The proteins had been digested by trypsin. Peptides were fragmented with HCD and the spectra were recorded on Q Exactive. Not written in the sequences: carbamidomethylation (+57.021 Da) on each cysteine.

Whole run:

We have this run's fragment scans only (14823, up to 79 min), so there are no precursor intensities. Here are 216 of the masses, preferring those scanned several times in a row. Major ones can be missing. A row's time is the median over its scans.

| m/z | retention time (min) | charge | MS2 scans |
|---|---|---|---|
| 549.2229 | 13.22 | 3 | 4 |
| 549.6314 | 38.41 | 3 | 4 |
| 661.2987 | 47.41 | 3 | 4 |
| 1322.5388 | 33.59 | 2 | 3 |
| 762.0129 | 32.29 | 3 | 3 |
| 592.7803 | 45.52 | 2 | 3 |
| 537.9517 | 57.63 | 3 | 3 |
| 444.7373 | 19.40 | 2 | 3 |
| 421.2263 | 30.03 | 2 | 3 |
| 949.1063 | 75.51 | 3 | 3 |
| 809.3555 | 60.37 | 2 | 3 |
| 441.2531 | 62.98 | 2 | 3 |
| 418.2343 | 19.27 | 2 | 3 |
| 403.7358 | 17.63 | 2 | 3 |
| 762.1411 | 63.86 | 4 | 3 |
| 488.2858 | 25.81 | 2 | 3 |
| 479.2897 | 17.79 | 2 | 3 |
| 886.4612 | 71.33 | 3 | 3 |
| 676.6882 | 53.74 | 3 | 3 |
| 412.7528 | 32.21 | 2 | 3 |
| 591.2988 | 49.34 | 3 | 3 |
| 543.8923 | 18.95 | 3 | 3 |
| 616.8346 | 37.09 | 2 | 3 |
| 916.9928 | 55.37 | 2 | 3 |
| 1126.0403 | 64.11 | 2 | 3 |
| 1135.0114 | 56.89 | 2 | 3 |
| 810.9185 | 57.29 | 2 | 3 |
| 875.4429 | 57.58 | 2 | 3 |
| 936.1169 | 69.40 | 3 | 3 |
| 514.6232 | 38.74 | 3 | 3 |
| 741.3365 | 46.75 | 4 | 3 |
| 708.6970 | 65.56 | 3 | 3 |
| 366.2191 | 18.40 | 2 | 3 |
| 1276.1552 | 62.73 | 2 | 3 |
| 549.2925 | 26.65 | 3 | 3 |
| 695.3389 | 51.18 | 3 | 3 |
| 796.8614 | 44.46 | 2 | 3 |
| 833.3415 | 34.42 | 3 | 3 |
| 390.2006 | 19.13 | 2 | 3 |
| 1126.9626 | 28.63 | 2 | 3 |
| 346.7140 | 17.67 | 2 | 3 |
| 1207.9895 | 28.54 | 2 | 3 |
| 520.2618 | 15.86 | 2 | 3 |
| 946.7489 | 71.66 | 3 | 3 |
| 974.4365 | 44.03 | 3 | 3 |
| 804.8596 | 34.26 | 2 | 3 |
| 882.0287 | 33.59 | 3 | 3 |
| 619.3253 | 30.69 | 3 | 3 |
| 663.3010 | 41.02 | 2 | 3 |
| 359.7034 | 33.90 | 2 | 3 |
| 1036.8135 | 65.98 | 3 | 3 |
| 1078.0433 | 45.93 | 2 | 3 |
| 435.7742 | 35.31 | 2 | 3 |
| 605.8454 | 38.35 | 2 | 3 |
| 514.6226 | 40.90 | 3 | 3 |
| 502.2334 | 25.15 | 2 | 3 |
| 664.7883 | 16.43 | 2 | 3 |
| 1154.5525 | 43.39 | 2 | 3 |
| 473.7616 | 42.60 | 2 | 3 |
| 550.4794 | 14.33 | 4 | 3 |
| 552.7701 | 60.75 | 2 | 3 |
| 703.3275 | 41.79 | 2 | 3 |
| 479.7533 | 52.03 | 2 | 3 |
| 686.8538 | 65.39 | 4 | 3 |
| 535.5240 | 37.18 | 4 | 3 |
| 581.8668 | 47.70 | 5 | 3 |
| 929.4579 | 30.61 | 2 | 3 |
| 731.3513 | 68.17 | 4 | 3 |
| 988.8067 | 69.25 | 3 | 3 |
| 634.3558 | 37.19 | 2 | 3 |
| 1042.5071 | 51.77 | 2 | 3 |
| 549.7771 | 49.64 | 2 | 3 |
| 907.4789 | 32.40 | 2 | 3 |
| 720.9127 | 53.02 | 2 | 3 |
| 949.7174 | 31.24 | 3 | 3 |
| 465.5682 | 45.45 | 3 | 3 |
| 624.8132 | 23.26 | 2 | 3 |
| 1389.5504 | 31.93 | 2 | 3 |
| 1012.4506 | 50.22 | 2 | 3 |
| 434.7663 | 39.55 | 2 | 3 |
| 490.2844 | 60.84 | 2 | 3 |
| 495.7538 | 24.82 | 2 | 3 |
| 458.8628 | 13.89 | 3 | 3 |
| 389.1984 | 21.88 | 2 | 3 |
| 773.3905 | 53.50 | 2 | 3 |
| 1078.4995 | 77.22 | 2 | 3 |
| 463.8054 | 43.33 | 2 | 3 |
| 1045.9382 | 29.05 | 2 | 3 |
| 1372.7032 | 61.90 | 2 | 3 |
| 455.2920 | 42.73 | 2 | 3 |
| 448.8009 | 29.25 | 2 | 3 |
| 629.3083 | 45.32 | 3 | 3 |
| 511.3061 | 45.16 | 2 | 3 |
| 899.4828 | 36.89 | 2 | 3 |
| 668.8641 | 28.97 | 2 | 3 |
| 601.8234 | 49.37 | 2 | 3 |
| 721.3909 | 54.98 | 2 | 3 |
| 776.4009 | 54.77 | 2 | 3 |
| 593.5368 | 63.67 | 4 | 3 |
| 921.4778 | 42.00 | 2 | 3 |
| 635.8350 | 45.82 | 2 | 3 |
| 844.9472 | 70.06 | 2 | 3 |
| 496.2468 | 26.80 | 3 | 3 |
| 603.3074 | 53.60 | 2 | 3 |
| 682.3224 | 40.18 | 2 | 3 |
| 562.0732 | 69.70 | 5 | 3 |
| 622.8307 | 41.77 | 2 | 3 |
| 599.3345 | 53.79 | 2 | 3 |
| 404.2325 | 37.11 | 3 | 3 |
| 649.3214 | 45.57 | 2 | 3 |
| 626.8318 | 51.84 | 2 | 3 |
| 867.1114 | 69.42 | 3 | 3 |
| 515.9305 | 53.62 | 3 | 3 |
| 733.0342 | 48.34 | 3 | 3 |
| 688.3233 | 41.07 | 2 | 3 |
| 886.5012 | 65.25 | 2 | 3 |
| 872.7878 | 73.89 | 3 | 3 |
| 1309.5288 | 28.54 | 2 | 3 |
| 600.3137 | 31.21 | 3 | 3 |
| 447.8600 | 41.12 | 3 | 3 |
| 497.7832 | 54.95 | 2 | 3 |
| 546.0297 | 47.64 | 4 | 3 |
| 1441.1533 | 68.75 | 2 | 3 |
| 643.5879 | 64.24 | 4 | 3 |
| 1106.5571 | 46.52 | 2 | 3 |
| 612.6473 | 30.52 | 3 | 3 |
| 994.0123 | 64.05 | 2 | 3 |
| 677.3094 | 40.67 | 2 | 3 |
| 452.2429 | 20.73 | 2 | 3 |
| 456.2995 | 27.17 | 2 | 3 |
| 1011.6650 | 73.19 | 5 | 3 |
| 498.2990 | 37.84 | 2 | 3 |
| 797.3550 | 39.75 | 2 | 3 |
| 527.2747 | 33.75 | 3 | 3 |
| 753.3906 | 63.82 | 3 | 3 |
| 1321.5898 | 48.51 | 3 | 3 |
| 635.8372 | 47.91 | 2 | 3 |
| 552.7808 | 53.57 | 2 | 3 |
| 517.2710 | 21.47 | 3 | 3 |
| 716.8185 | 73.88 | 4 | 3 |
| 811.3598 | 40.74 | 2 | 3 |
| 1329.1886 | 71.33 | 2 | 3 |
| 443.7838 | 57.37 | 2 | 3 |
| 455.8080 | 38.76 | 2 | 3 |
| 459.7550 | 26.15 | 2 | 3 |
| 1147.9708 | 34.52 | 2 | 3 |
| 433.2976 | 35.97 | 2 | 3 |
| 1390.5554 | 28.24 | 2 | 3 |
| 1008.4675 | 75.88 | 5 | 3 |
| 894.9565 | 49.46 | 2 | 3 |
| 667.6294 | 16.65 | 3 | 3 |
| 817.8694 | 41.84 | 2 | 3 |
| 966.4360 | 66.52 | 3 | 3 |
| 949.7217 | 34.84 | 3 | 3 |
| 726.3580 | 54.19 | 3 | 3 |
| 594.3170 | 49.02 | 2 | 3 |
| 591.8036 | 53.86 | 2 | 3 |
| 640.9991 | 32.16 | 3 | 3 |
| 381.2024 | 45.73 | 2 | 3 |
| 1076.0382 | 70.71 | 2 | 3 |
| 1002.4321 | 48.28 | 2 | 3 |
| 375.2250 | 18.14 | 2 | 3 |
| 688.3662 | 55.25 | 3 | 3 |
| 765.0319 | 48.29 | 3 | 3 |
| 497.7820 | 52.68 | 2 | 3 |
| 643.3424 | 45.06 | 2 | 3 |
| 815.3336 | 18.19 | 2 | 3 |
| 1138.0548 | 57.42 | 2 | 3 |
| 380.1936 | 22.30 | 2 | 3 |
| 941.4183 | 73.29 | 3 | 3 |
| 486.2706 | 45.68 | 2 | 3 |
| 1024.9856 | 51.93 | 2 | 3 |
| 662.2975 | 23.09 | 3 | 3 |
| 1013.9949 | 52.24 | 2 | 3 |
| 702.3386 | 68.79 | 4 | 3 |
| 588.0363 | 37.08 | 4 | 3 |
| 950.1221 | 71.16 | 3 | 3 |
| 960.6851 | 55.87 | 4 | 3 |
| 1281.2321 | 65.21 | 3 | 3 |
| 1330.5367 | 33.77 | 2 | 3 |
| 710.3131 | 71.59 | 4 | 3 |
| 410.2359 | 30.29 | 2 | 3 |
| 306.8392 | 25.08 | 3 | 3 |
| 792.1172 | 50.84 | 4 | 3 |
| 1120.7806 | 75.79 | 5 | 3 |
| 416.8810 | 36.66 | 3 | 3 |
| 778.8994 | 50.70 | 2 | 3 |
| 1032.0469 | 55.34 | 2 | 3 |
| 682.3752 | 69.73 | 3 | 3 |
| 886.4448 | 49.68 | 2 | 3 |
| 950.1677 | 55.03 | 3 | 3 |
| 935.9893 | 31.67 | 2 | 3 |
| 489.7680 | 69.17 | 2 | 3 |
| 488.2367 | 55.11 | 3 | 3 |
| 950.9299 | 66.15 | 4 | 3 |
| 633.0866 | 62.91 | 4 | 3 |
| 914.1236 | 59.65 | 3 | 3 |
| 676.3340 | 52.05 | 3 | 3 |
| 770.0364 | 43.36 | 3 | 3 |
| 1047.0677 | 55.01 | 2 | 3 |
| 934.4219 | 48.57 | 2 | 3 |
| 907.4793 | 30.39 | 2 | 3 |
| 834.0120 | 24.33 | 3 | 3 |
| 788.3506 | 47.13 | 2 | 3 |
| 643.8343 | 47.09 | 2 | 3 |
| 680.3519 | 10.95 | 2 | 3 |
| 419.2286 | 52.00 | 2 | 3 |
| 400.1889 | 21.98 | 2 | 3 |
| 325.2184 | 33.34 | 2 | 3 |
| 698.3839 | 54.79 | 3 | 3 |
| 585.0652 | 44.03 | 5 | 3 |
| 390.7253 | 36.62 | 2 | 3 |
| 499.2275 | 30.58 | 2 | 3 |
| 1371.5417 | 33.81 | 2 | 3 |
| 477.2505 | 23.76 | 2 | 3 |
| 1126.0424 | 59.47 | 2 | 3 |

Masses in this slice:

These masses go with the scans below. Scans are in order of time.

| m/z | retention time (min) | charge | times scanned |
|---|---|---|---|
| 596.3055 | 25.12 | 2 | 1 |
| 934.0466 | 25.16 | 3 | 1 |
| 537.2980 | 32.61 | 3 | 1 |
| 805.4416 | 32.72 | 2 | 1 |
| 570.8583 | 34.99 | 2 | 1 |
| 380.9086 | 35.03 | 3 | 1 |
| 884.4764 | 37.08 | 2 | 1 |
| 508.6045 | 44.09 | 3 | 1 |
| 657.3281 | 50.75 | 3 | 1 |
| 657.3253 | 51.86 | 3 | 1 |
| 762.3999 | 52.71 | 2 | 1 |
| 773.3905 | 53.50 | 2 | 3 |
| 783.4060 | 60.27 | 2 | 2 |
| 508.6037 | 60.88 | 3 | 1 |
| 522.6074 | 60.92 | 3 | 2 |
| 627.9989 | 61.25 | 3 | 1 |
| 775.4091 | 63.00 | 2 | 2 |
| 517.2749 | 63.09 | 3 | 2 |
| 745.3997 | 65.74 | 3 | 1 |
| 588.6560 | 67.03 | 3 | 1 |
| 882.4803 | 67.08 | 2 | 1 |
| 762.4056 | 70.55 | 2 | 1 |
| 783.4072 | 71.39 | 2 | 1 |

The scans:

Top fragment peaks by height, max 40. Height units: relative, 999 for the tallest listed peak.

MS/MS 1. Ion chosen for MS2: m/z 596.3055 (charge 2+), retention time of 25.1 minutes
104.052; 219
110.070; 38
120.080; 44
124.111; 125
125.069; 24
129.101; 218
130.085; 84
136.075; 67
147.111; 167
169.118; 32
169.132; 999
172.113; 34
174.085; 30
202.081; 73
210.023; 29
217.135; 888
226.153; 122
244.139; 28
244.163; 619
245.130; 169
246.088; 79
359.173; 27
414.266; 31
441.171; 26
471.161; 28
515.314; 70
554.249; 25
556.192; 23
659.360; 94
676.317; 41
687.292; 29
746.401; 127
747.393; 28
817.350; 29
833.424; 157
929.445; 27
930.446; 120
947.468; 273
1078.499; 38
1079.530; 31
Peptide candidates:
- IMNSSGSTGLPK	near certain
Peaks accounted for: 147.111: y1 | 244.163: y2 | 414.266: y4 | 515.314: y5 | 659.360: y7 | 746.401: y8 | 833.424: y9 | 947.468: y10 | 1078.499: y11 | 245.130: b2 | 359.173: b3 | 129.101: y1-H2O | 130.085: y1-NH3 | 226.153: y2-H2O | 929.445: y10-H2O | 930.446: y10-NH3 | 817.350: b9-H2O | 217.135: a2 | 174.085: int(NS-CO) | 202.081: int(NS) | 246.088: int(MN) | 104.052: M immonium

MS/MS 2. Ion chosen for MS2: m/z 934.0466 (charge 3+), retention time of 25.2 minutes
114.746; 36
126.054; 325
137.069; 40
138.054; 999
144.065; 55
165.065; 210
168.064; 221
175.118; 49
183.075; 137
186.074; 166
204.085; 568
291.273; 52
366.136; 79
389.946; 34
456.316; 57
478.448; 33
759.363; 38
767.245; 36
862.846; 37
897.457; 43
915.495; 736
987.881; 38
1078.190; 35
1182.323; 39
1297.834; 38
Peptide candidates: no reliable match

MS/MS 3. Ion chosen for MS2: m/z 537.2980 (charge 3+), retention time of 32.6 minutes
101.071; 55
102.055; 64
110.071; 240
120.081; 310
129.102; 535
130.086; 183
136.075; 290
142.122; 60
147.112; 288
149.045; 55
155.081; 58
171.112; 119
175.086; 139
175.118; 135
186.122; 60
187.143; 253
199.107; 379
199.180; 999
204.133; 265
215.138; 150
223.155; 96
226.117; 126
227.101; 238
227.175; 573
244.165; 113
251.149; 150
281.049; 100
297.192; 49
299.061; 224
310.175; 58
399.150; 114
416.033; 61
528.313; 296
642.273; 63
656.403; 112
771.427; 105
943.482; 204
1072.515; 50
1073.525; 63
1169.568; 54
Peptide candidates:
- ILITPEGDDKPGAVGK	near certain
Peaks accounted for: 147.112: y1 | 204.133: y2 | 528.313: y6 | 656.403: y7 | 771.427: y8 | 943.482: y10 | 1072.515: y11 | 1169.568: y12 | 227.175: b2 | 129.102: y1-H2O | 130.086: y1-NH3 | 186.122: y2-H2O | 199.180: a2 | 155.081: int(PG) | 171.112: int(AV) | 187.143: int(IT-CO) | 199.107: int(TP) | 215.138: int(IT) | 226.117: int(PGA) | 227.101: int(PE) | 399.150: int(PEGD) | 642.273: int(PEGDDK) | 102.055: E immonium | 1073.525: y11 13C

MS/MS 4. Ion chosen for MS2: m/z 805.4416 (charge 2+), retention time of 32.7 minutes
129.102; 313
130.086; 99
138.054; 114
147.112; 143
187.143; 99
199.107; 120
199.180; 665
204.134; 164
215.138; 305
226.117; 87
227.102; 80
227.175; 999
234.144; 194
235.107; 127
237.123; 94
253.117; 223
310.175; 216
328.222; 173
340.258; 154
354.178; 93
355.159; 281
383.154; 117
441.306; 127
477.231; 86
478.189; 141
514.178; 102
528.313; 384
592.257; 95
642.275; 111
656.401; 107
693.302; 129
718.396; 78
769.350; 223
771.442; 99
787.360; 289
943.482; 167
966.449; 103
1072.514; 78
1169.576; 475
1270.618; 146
The same neutral mass as scan 3, at another charge and at about the same time. The peaks in common include that scan's b2, y1, y2, y6, y7, y10 and y12.
Peptide candidates:
- ILITPEGDDKPGAVGK	near certain
Peaks accounted for: 147.112: y1 | 204.134: y2 | 528.313: y6 | 656.401: y7 | 943.482: y10 | 1169.576: y12 | 1270.618: y13 | 227.175: b2 | 340.258: b3 | 441.306: b4 | 129.102: y1-H2O | 130.086: y1-NH3 | 199.180: a2 | 187.143: int(IT-CO) | 199.107: int(TP) | 215.138: int(IT) | 226.117: int(PGA) | 227.102: int(PE) | 328.222: int(LIT) | 514.178: int(PEGDD) | 642.275: int(PEGDDK)

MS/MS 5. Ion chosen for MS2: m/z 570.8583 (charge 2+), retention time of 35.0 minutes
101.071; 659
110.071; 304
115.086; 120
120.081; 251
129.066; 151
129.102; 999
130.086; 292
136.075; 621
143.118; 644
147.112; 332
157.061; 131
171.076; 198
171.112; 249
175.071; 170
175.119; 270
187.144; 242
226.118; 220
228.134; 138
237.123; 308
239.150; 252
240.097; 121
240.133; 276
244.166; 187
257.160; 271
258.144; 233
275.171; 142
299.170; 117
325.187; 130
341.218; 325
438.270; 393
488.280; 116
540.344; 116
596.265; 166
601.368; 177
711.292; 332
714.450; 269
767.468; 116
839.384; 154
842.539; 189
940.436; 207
Peptide candidates:
- GLQKILNVQK	near certain
Peaks accounted for: 147.112: y1 | 275.171: y2 | 488.280: y4 | 601.368: y5 | 714.450: y6 | 842.539: y7 | 171.112: b2 | 299.170: b3 | 540.344: b5 | 767.468: b7 | 129.102: y1-H2O | 130.086: y1-NH3 | 257.160: y2-H2O | 258.144: y2-NH3 | 143.118: a2 | 341.218: int(ILN) | 101.071: Q immonium

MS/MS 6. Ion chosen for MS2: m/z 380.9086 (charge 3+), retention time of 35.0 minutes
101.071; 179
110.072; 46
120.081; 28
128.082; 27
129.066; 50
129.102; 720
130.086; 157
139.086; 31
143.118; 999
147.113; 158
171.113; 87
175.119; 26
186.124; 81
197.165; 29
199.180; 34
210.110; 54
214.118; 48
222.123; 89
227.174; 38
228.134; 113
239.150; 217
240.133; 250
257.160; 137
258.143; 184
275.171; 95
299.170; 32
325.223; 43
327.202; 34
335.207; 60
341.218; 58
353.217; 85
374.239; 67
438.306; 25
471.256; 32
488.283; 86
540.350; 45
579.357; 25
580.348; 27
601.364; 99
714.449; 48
Same neutral mass as scan 5, at another charge and at about the same time. The peaks in common include scan 5's b2, b3, b5, y1, y2, y4, y5 and y6.
Peptide candidates:
- GLQKILNVQK	near certain
Peaks accounted for: 147.113: y1 | 275.171: y2 | 374.239: y3 | 488.283: y4 | 601.364: y5 | 714.449: y6 | 171.113: b2 | 299.170: b3 | 540.350: b5 | 129.102: y1-H2O | 130.086: y1-NH3 | 257.160: y2-H2O | 258.143: y2-NH3 | 471.256: y4-NH3 | 143.118: a2 | 186.124: int(NV-CO) | 199.180: int(IL-CO) | 214.118: int(NV) | 227.174: int(IL) | 228.134: int(LN) | 327.202: int(LNV) | 341.218: int(ILN) | 101.071: Q immonium

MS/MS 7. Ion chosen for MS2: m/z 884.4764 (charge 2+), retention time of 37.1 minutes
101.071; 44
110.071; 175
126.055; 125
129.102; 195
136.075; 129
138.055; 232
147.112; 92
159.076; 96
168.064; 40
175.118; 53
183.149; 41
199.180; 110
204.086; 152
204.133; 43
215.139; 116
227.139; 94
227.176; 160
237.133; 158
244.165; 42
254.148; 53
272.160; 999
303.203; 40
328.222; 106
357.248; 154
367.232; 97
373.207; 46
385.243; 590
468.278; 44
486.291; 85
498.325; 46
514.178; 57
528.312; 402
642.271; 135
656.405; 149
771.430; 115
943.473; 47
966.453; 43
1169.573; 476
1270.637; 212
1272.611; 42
Against scan 3, this peptide measures about 158.07 Da heavier. The peaks in common include scan 3's y1, y2, y6, y7, y8, y10 and y12. Moved by the same mass: that scan's b2 to 385.243 (b4 here).
Peptide candidates:
- SAILITPEGDDKPGAVGK	near certain
Peaks accounted for: 147.112: y1 | 204.133: y2 | 303.203: y3 | 528.312: y6 | 656.405: y7 | 771.430: y8 | 943.473: y10 | 1169.573: y12 | 1270.637: y13 | 159.076: b2 | 272.160: b3 | 385.243: b4 | 498.325: b5 | 129.102: y1-H2O | 254.148: b3-H2O | 367.232: b4-H2O | 244.165: a3 | 357.248: a4 | 199.180: int(IL-CO) | 215.139: int(IT) | 227.176: int(IL) | 328.222: int(LIT) | 514.178: int(PEGDD) | 642.271: int(PEGDDK)

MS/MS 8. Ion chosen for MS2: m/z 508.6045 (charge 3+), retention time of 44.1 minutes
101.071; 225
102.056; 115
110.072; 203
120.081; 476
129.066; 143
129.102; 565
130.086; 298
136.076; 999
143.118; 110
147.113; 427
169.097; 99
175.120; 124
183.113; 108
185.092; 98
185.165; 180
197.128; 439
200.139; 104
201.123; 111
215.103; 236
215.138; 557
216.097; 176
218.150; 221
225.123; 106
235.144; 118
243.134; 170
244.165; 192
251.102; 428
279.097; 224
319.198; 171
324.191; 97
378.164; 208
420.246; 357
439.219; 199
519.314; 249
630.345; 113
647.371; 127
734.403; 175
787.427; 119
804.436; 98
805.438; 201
Peptide candidates:
- EIVDYVASQVTTAK	near certain
Peaks accounted for: 147.113: y1 | 218.150: y2 | 319.198: y3 | 420.246: y4 | 519.314: y5 | 647.371: y6 | 324.191: y6²⁺ | 734.403: y7 | 805.438: y8 | 243.134: b2 | 129.102: y1-H2O | 130.086: y1-NH3 | 200.139: y2-H2O | 201.123: y2-NH3 | 630.345: y6-NH3 | 787.427: y8-H2O | 225.123: b2-H2O | 439.219: b4-H2O | 102.056: a1 | 215.138: a2 | 215.103: int(VD) | 216.097: int(SQ) | 251.102: int(DY-CO) | 279.097: int(DY) | 378.164: int(VDY) | 101.071: Q immonium | 136.076: Y immonium

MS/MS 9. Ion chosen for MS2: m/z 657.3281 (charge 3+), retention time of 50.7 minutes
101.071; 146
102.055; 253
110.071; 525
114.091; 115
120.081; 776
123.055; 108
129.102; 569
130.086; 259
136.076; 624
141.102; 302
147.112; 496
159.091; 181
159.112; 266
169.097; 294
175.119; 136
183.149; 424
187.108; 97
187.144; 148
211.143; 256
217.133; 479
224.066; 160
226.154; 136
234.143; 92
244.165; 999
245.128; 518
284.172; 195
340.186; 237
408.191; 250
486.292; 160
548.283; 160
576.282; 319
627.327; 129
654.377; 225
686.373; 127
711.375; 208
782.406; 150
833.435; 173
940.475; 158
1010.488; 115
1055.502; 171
Peptide candidates:
- PAPFYPLEDGTAGEQLHK	very likely
Peaks accounted for: 147.112: y1 | 284.172: y2 | 711.375: y6 | 782.406: y7 | 940.475: y9 | 1055.502: y10 | 169.097: b2 | 576.282: b5 | 129.102: y1-H2O | 130.086: y1-NH3 | 141.102: a2 | 548.283: a5 | 183.149: int(PL-CO) | 211.143: int(PL) | 217.133: int(PF-CO) | 245.128: int(PF) | 340.186: int(PLE) | 408.191: int(PFY) | 101.071: Q immonium | 102.055: E immonium | 110.071: H immonium | 120.081: F immonium | 136.076: Y immonium

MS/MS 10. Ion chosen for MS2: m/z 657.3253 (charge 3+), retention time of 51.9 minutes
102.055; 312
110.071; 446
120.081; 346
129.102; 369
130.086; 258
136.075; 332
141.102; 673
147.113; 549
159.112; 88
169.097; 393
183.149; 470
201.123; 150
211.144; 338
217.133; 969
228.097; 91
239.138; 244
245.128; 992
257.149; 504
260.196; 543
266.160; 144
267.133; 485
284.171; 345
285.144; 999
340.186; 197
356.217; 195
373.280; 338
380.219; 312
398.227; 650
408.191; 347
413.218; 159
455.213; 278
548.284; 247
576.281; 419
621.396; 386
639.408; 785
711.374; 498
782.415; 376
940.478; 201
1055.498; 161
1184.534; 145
The same precursor as scan 9. Shared peaks include that scan's b2, b5, y1, y2, y6, y7, y9 and y10.
Peptide candidates:
- PAPFYPLEDGTAGEQLHK	near certain
Peaks accounted for: 147.113: y1 | 284.171: y2 | 711.374: y6 | 782.415: y7 | 940.478: y9 | 1055.498: y10 | 1184.534: y11 | 169.097: b2 | 413.218: b4 | 576.281: b5 | 129.102: y1-H2O | 130.086: y1-NH3 | 266.160: y2-H2O | 141.102: a2 | 548.284: a5 | 340.186: int(PLE) | 408.191: int(PFY) | 455.213: int(PLED) | 102.055: E immonium | 110.071: H immonium | 120.081: F immonium | 136.075: Y immonium

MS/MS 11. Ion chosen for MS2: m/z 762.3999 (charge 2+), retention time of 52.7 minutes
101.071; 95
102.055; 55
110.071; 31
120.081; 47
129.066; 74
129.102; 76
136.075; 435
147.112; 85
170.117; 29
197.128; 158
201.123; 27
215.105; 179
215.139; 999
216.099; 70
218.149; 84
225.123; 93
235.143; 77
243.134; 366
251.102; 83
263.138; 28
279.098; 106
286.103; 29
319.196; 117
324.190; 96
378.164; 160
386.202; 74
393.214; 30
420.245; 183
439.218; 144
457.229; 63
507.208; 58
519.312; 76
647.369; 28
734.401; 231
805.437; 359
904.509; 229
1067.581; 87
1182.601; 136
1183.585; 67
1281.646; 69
Same neutral mass as scan 8, at another charge, but 9 min later. Recurring here: scan 8's y1, y2, y3, y4, y5, y6, y7 and y8.
Peptide candidates:
- EIVDYVASQVTTAK	near certain
Peaks accounted for: 147.112: y1 | 218.149: y2 | 319.196: y3 | 420.245: y4 | 519.312: y5 | 647.369: y6 | 734.401: y7 | 805.437: y8 | 904.509: y9 | 1067.581: y10 | 1182.601: y11 | 243.134: b2 | 457.229: b4 | 129.102: y1-H2O | 201.123: y2-NH3 | 225.123: b2-H2O | 324.190: b3-H2O | 439.218: b4-H2O | 102.055: a1 | 215.139: a2 | 216.099: int(SQ) | 235.143: int(YV-CO) | 251.102: int(DY-CO) | 263.138: int(YV) | 279.098: int(DY) | 378.164: int(VDY) | 386.202: int(VASQ) | 101.071: Q immonium | 136.075: Y immonium

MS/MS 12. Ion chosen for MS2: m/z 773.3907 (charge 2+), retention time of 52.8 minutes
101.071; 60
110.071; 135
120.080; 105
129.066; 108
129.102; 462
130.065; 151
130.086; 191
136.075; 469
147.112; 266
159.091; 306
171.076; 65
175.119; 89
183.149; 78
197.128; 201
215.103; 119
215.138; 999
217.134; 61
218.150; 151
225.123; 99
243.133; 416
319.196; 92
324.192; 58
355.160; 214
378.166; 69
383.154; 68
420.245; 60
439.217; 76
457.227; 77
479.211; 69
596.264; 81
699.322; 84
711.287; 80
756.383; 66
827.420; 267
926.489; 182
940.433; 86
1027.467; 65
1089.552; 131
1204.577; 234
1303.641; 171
Peptide candidates: unassigned

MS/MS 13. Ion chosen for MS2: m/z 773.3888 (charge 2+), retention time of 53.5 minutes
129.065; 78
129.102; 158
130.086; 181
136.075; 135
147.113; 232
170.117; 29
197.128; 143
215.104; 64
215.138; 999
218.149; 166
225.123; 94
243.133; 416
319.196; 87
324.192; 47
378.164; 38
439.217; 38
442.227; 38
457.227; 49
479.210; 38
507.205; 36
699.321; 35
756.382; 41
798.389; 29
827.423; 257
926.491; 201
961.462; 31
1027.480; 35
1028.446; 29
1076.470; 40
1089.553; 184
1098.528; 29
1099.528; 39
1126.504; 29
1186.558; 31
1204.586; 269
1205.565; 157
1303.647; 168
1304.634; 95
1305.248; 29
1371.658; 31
Peptide candidates: none found

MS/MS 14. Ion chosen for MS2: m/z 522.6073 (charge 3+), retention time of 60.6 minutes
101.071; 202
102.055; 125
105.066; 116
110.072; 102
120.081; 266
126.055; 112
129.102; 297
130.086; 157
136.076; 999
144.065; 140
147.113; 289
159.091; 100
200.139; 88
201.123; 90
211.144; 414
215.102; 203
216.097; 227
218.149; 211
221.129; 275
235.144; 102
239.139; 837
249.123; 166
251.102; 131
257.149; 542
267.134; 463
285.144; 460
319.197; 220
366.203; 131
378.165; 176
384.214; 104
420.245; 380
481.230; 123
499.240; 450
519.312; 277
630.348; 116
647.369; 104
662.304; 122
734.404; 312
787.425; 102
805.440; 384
Against scan 8, the neutral mass is about 42.01 Da heavier. Shared peaks include scan 8's y1, y2, y3, y4, y5, y6, y7 and y8. Shifted by that mass: scan 8's b2 to 285.144.
Peptide candidates:
- [Acetyl]-EIVDYVASQVTTAK	likely
Peaks accounted for: 147.113: y1 | 218.149: y2 | 319.197: y3 | 420.245: y4 | 519.312: y5 | 647.369: y6 | 734.404: y7 | 805.440: y8 | 285.144: b2 | 384.214: b3 | 499.240: b4 | 662.304: b5 | 129.102: y1-H2O | 130.086: y1-NH3 | 200.139: y2-H2O | 201.123: y2-NH3 | 630.348: y6-NH3 | 787.425: y8-H2O | 267.134: b2-H2O | 366.203: b3-H2O | 481.230: b4-H2O | 144.065: a1 | 257.149: a2 | 215.102: int(VD) | 216.097: int(SQ) | 378.165: int(VDY) | 101.071: Q immonium | 102.055: E immonium | 136.076: Y immonium

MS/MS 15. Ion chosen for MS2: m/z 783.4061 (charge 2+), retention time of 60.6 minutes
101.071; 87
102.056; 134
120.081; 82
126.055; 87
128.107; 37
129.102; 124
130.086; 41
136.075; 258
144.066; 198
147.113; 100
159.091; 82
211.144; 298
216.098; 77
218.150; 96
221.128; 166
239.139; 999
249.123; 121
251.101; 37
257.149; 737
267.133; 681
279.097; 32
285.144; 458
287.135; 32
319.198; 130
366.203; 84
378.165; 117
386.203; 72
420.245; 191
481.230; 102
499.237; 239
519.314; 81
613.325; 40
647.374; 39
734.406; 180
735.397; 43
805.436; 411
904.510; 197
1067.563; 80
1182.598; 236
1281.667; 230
Against scan 8, this peptide measures about 42.01 Da heavier. Recurring here: scan 8's y1, y2, y3, y4, y5, y6, y7 and y8. Moved by the same mass: that scan's b2 to 285.144.
Peptide candidates:
- [Acetyl]-EIVDYVASQVTTAK	toss-up
Peaks accounted for: 147.113: y1 | 218.150: y2 | 319.198: y3 | 420.245: y4 | 519.314: y5 | 647.374: y6 | 734.406: y7 | 805.436: y8 | 904.510: y9 | 1067.563: y10 | 1182.598: y11 | 1281.667: y12 | 285.144: b2 | 499.237: b4 | 129.102: y1-H2O | 130.086: y1-NH3 | 267.133: b2-H2O | 366.203: b3-H2O | 481.230: b4-H2O | 144.066: a1 | 257.149: a2 | 216.098: int(SQ) | 251.101: int(DY-CO) | 279.097: int(DY) | 287.135: int(ASQ) | 378.165: int(VDY) | 386.203: int(VASQ) | 101.071: Q immonium | 102.056: E immonium | 136.075: Y immonium

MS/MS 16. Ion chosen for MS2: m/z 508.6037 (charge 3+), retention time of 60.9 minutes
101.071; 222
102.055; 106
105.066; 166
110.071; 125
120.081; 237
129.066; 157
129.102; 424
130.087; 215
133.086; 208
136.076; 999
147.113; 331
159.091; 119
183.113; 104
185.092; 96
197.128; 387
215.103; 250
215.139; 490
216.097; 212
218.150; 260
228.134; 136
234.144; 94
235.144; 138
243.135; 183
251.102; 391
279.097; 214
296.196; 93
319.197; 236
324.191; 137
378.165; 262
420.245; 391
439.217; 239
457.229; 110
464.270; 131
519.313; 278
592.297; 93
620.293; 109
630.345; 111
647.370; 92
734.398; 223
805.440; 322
The same precursor as scan 8, but 17 min later. Recurring here: scan 8's y2, y3, y4, y5, y6, y6²⁺, y7 and y8.
Peptide candidates:
- EIVDYVASQVTTAK	near certain
Peaks accounted for: 147.113: y1 | 218.150: y2 | 319.197: y3 | 420.245: y4 | 519.313: y5 | 647.370: y6 | 324.191: y6²⁺ | 734.398: y7 | 805.440: y8 | 243.135: b2 | 457.229: b4 | 620.293: b5 | 129.102: y1-H2O | 130.087: y1-NH3 | 630.345: y6-NH3 | 439.217: b4-H2O | 102.055: a1 | 215.139: a2 | 592.297: a5 | 215.103: int(VD) | 216.097: int(SQ) | 228.134: int(QV) | 251.102: int(DY-CO) | 279.097: int(DY) | 378.165: int(VDY) | 101.071: Q immonium | 136.076: Y immonium

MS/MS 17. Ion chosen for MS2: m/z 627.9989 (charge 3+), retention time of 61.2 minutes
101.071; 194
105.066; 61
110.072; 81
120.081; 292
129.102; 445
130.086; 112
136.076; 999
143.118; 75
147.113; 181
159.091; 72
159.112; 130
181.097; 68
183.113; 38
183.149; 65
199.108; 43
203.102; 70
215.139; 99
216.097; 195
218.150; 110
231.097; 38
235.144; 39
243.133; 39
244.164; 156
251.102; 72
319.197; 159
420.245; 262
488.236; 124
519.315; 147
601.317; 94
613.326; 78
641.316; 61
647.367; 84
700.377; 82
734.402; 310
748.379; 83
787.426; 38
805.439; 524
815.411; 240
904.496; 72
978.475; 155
Relative to scan 8, this peptide measures about 358.18 Da heavier. Recurring here: scan 8's y1, y2, y3, y4, y5, y6, y7 and y8. Moved by the same mass: that scan's b2 to 601.317 (b5 here).
Peptide candidates:
- TEKEIVDYVASQVTTAK	near certain
Peaks accounted for: 147.113: y1 | 218.150: y2 | 319.197: y3 | 420.245: y4 | 519.315: y5 | 647.367: y6 | 734.402: y7 | 805.439: y8 | 231.097: b2 | 488.236: b4 | 601.317: b5 | 815.411: b7 | 978.475: b8 | 129.102: y1-H2O | 130.086: y1-NH3 | 787.426: y8-H2O | 203.102: a2 | 215.139: int(EI-CO) | 216.097: int(SQ) | 243.133: int(EI) | 101.071: Q immonium | 136.076: Y immonium

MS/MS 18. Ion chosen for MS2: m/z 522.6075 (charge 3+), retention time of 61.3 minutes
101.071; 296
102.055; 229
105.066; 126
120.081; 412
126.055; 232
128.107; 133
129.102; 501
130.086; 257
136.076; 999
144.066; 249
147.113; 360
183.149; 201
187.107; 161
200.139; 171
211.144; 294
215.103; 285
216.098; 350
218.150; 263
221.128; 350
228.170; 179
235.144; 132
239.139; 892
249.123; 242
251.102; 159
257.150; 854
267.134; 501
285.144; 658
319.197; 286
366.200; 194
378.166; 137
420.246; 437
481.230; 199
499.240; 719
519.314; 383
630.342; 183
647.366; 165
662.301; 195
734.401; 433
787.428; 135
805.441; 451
Compared with scan 8, the neutral mass is about 42.01 Da heavier. Shared peaks include that scan's y1, y2, y3, y4, y5, y6, y7 and y8. Shifted by that mass: scan 8's b2 to 285.144.
Peptide candidates:
- [Acetyl]-EIVDYVASQVTTAK	likely
Peaks accounted for: 147.113: y1 | 218.150: y2 | 319.197: y3 | 420.246: y4 | 519.314: y5 | 647.366: y6 | 734.401: y7 | 805.441: y8 | 285.144: b2 | 499.240: b4 | 662.301: b5 | 129.102: y1-H2O | 130.086: y1-NH3 | 200.139: y2-H2O | 630.342: y6-NH3 | 787.428: y8-H2O | 267.134: b2-H2O | 366.200: b3-H2O | 481.230: b4-H2O | 144.066: a1 | 257.150: a2 | 187.107: int(VD-CO) | 215.103: int(VD) | 216.098: int(SQ) | 378.166: int(VDY) | 101.071: Q immonium | 102.055: E immonium | 136.076: Y immonium

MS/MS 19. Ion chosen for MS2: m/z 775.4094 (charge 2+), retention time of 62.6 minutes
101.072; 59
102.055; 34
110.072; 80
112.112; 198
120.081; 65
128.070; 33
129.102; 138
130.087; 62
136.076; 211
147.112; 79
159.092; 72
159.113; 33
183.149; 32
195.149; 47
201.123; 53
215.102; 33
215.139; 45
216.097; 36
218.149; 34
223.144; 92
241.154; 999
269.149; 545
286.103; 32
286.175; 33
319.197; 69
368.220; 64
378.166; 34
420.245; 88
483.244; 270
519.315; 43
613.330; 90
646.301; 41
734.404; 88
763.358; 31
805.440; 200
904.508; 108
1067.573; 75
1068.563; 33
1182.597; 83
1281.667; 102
Compared with scan 8, this peptide measures about 26.01 Da heavier. The peaks in common include scan 8's y1, y2, y3, y4, y5, y7 and y8. Moved by the same mass: scan 8's b2 to 269.149.
Peptide candidates:
- [Delta:H(2)C(2)]-EIVDYVASQVTTAK	very likely
Peaks accounted for: 147.112: y1 | 218.149: y2 | 319.197: y3 | 420.245: y4 | 519.315: y5 | 734.404: y7 | 805.440: y8 | 904.508: y9 | 1067.573: y10 | 1182.597: y11 | 1281.667: y12 | 269.149: b2 | 368.220: b3 | 483.244: b4 | 646.301: b5 | 129.102: y1-H2O | 130.087: y1-NH3 | 201.123: y2-NH3 | 128.070: a1 | 241.154: a2 | 215.102: int(VD) | 216.097: int(SQ) | 378.166: int(VDY) | 101.072: Q immonium | 102.055: E immonium | 136.076: Y immonium

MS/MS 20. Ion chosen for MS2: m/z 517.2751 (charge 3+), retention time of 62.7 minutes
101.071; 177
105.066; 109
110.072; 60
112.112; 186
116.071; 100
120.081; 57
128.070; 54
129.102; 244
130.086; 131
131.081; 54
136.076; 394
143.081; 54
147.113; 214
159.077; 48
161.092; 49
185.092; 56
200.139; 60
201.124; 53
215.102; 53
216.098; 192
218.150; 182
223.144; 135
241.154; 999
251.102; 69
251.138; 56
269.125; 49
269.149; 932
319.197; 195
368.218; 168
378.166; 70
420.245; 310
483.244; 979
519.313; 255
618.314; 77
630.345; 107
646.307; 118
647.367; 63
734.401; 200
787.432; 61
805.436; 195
Same neutral mass as scan 19, at another charge and at about the same time. Shared peaks include that scan's b5, y1, y2, y3, y4, y5, y7 and y8.
Peptide candidates:
- [Delta:H(2)C(2)]-EIVDYVASQVTTAK	very likely
Peaks accounted for: 147.113: y1 | 218.150: y2 | 319.197: y3 | 420.245: y4 | 519.313: y5 | 647.367: y6 | 734.401: y7 | 805.436: y8 | 269.149: b2 | 368.218: b3 | 483.244: b4 | 646.307: b5 | 129.102: y1-H2O | 130.086: y1-NH3 | 200.139: y2-H2O | 201.124: y2-NH3 | 630.345: y6-NH3 | 787.432: y8-H2O | 251.138: b2-H2O | 128.070: a1 | 241.154: a2 | 618.314: a5 | 131.081: int(AS-CO) | 159.077: int(AS) | 215.102: int(VD) | 216.098: int(SQ) | 378.166: int(VDY) | 101.071: Q immonium | 136.076: Y immonium

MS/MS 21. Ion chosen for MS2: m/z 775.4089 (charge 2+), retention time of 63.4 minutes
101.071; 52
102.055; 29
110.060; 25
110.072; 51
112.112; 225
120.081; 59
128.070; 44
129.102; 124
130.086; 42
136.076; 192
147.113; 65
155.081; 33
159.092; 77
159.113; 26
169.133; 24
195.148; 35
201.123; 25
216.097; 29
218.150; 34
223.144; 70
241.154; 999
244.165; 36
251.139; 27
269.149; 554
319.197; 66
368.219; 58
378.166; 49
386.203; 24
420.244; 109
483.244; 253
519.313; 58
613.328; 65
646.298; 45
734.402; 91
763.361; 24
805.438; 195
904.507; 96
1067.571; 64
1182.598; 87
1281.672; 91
The same neutral mass as scan 20, at another charge. The peaks in common include that scan's b4, y1, y2, y3, y4, y5, y7 and y8.
Peptide candidates:
- [Delta:H(2)C(2)]-EIVDYVASQVTTAK	very likely
Peaks accounted for: 147.113: y1 | 218.150: y2 | 319.197: y3 | 420.244: y4 | 519.313: y5 | 734.402: y7 | 805.438: y8 | 904.507: y9 | 1067.571: y10 | 1182.598: y11 | 1281.672: y12 | 269.149: b2 | 368.219: b3 | 483.244: b4 | 129.102: y1-H2O | 130.086: y1-NH3 | 201.123: y2-NH3 | 251.139: b2-H2O | 128.070: a1 | 241.154: a2 | 216.097: int(SQ) | 378.166: int(VDY) | 386.203: int(VASQ) | 101.071: Q immonium | 102.055: E immonium | 136.076: Y immonium

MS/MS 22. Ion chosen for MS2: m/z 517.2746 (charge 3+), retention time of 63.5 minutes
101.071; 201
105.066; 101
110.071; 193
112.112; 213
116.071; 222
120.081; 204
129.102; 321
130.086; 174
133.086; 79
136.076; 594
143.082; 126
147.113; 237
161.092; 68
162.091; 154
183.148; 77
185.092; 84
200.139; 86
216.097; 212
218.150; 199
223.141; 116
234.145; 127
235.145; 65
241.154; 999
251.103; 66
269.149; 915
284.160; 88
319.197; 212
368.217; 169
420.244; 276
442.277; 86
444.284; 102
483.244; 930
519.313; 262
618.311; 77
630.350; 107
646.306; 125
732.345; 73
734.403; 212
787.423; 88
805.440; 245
Same neutral mass as scan 21, at another charge and at about the same time. Shared peaks include that scan's b4, y1, y2, y3, y4, y5, y7 and y8.
Peptide candidates:
- [Delta:H(2)C(2)]-EIVDYVASQVTTAK	very likely
Peaks accounted for: 147.113: y1 | 218.150: y2 | 319.197: y3 | 420.244: y4 | 519.313: y5 | 734.403: y7 | 805.440: y8 | 269.149: b2 | 368.217: b3 | 483.244: b4 | 646.306: b5 | 129.102: y1-H2O | 130.086: y1-NH3 | 200.139: y2-H2O | 630.350: y6-NH3 | 787.423: y8-H2O | 241.154: a2 | 618.311: a5 | 216.097: int(SQ) | 101.071: Q immonium | 136.076: Y immonium

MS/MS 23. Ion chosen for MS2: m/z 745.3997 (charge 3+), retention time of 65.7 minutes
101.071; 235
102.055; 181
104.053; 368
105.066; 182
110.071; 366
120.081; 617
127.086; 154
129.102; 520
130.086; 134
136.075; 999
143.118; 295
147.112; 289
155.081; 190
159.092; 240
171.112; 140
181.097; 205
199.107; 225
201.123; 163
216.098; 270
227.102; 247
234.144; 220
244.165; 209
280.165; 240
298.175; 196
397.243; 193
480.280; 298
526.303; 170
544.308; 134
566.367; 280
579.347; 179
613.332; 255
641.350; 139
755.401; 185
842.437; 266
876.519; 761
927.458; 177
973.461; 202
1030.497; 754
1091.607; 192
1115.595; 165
Peptide candidates:
- LLGGPGPRAGDVASAAAARFYSK picked at isotope +2	toss-up
Peaks accounted for: 147.112: y1 | 234.144: y2 | 199.107: y3²⁺ | 129.102: y1-H2O | 130.086: y1-NH3 | 120.081: F immonium | 136.075: Y immonium

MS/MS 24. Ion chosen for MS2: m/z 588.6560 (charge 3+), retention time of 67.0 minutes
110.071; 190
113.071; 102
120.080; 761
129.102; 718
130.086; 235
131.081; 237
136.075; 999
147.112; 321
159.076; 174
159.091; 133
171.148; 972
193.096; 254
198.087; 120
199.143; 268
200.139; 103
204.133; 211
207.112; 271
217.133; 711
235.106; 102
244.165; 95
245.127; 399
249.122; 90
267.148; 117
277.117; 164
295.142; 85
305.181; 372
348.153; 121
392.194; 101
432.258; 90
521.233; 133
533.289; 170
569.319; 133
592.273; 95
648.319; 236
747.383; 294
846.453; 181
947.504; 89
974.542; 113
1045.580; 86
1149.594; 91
Peptide candidates:
- VVPFFEAKVVDLDTGK	near certain
Peaks accounted for: 147.112: y1 | 204.133: y2 | 305.181: y3 | 533.289: y5 | 267.148: y5²⁺ | 648.319: y6 | 747.383: y7 | 846.453: y8 | 974.542: y9 | 1045.580: y10 | 199.143: b2 | 129.102: y1-H2O | 130.086: y1-NH3 | 171.148: a2 | 131.081: int(TG-CO) | 159.076: int(TG) | 200.139: int(AK) | 217.133: int(PF-CO) | 245.127: int(PF) | 249.122: int(FE-CO) | 277.117: int(FE) | 295.142: int(FF) | 348.153: int(FEA) | 392.194: int(PFF) | 521.233: int(PFFE) | 592.273: int(PFFEA) | 120.080: F immonium

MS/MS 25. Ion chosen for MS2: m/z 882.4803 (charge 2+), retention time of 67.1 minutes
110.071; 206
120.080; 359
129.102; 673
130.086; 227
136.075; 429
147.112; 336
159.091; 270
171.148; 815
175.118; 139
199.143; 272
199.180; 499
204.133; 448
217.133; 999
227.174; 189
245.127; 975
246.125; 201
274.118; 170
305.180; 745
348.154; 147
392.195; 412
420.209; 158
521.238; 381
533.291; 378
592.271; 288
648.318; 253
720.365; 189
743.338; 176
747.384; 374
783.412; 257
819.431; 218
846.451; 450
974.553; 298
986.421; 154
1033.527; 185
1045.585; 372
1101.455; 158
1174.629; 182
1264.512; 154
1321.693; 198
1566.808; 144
The same neutral mass as scan 24, in a different charge state and at about the same time. Shared peaks include scan 24's y2, y3, y5, y6, y7, y8, y9 and y10.
Peptide candidates:
- VVPFFEAKVVDLDTGK	near certain
Peaks accounted for: 147.112: y1 | 204.133: y2 | 305.180: y3 | 420.209: y4 | 533.291: y5 | 648.318: y6 | 747.384: y7 | 846.451: y8 | 974.553: y9 | 1045.585: y10 | 1174.629: y11 | 1321.693: y12 | 783.412: y14²⁺ | 199.143: b2 | 129.102: y1-H2O | 130.086: y1-NH3 | 171.148: a2 | 217.133: int(PF-CO) | 245.127: int(PF) | 348.154: int(FEA) | 392.195: int(PFF) | 521.238: int(PFFE) | 592.271: int(PFFEA) | 720.365: int(PFFEAK) | 120.080: F immonium

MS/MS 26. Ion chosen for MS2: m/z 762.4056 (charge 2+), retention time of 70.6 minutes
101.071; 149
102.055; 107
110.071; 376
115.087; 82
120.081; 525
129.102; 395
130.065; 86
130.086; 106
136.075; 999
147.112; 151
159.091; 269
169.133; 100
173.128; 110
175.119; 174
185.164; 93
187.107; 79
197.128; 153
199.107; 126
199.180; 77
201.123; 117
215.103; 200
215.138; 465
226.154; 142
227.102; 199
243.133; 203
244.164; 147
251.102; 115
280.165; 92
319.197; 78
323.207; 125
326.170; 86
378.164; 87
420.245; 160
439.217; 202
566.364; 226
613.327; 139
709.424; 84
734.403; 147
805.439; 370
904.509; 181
Same neutral mass as scan 8, at another charge, but 26 min later. Recurring here: that scan's b2, y1, y3, y4, y7 and y8.
Peptide candidates:
- EIVDYVASQVTTAK	very likely
Peaks accounted for: 147.112: y1 | 319.197: y3 | 420.245: y4 | 734.403: y7 | 805.439: y8 | 904.509: y9 | 243.133: b2 | 129.102: y1-H2O | 130.086: y1-NH3 | 201.123: y2-NH3 | 439.217: b4-H2O | 102.055: a1 | 215.138: a2 | 187.107: int(VD-CO) | 215.103: int(VD) | 378.164: int(VDY) | 101.071: Q immonium | 136.075: Y immonium

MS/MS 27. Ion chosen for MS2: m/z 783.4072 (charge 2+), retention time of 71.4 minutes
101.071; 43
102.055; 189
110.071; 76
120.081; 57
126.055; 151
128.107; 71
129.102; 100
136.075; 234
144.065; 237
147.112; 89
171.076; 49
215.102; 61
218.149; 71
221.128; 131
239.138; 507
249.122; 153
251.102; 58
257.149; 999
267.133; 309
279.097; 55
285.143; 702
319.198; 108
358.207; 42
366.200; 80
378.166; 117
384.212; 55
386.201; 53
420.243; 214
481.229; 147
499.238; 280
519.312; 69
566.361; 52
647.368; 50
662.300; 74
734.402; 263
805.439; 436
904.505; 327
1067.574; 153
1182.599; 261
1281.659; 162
Relative to scan 26, the neutral mass is about 42.00 Da heavier. Shared peaks include that scan's y1, y3, y4, y7, y8 and y9. Moved by the same mass: scan 26's b2 to 285.143.
Peptide candidates:
- [Acetyl]-EIVDYVASQVTTAK	likely
Peaks accounted for: 147.112: y1 | 218.149: y2 | 319.198: y3 | 420.243: y4 | 519.312: y5 | 647.368: y6 | 734.402: y7 | 805.439: y8 | 904.505: y9 | 1067.574: y10 | 1182.599: y11 | 1281.659: y12 | 285.143: b2 | 384.212: b3 | 499.238: b4 | 662.300: b5 | 129.102: y1-H2O | 267.133: b2-H2O | 366.200: b3-H2O | 481.229: b4-H2O | 144.065: a1 | 257.149: a2 | 215.102: int(VD) | 251.102: int(DY-CO) | 279.097: int(DY) | 378.166: int(VDY) | 386.201: int(VASQ) | 101.071: Q immonium | 102.055: E immonium | 136.075: Y immonium

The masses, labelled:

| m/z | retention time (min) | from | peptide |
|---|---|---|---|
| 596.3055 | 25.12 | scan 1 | IMNSSGSTGLPK |
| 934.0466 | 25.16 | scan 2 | no label |
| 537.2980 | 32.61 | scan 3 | ILITPEGDDKPGAVGK |
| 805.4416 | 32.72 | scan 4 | ILITPEGDDKPGAVGK |
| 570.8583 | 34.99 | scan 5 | GLQKILNVQK |
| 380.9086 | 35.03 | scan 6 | GLQKILNVQK |
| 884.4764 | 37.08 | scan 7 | SAILITPEGDDKPGAVGK |
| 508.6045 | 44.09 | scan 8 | EIVDYVASQVTTAK |
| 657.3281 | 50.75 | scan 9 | PAPFYPLEDGTAGEQLHK |
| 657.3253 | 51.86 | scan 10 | PAPFYPLEDGTAGEQLHK |
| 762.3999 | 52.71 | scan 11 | EIVDYVASQVTTAK |
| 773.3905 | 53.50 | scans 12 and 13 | no label |
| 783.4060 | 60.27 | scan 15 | [Acetyl]-EIVDYVASQVTTAK (uncertain) |
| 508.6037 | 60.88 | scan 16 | EIVDYVASQVTTAK |
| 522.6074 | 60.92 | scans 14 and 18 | [Acetyl]-EIVDYVASQVTTAK (uncertain) |
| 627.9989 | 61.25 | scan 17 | TEKEIVDYVASQVTTAK |
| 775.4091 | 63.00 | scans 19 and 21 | [Delta:H(2)C(2)]-EIVDYVASQVTTAK |
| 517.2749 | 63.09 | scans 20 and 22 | [Delta:H(2)C(2)]-EIVDYVASQVTTAK |
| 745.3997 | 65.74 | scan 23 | LLGGPGPRAGDVASAAAARFYSK picked at isotope +2 (uncertain) |
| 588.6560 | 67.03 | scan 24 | VVPFFEAKVVDLDTGK |
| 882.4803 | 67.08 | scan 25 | VVPFFEAKVVDLDTGK |
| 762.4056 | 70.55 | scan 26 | EIVDYVASQVTTAK |
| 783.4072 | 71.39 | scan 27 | [Acetyl]-EIVDYVASQVTTAK (uncertain) |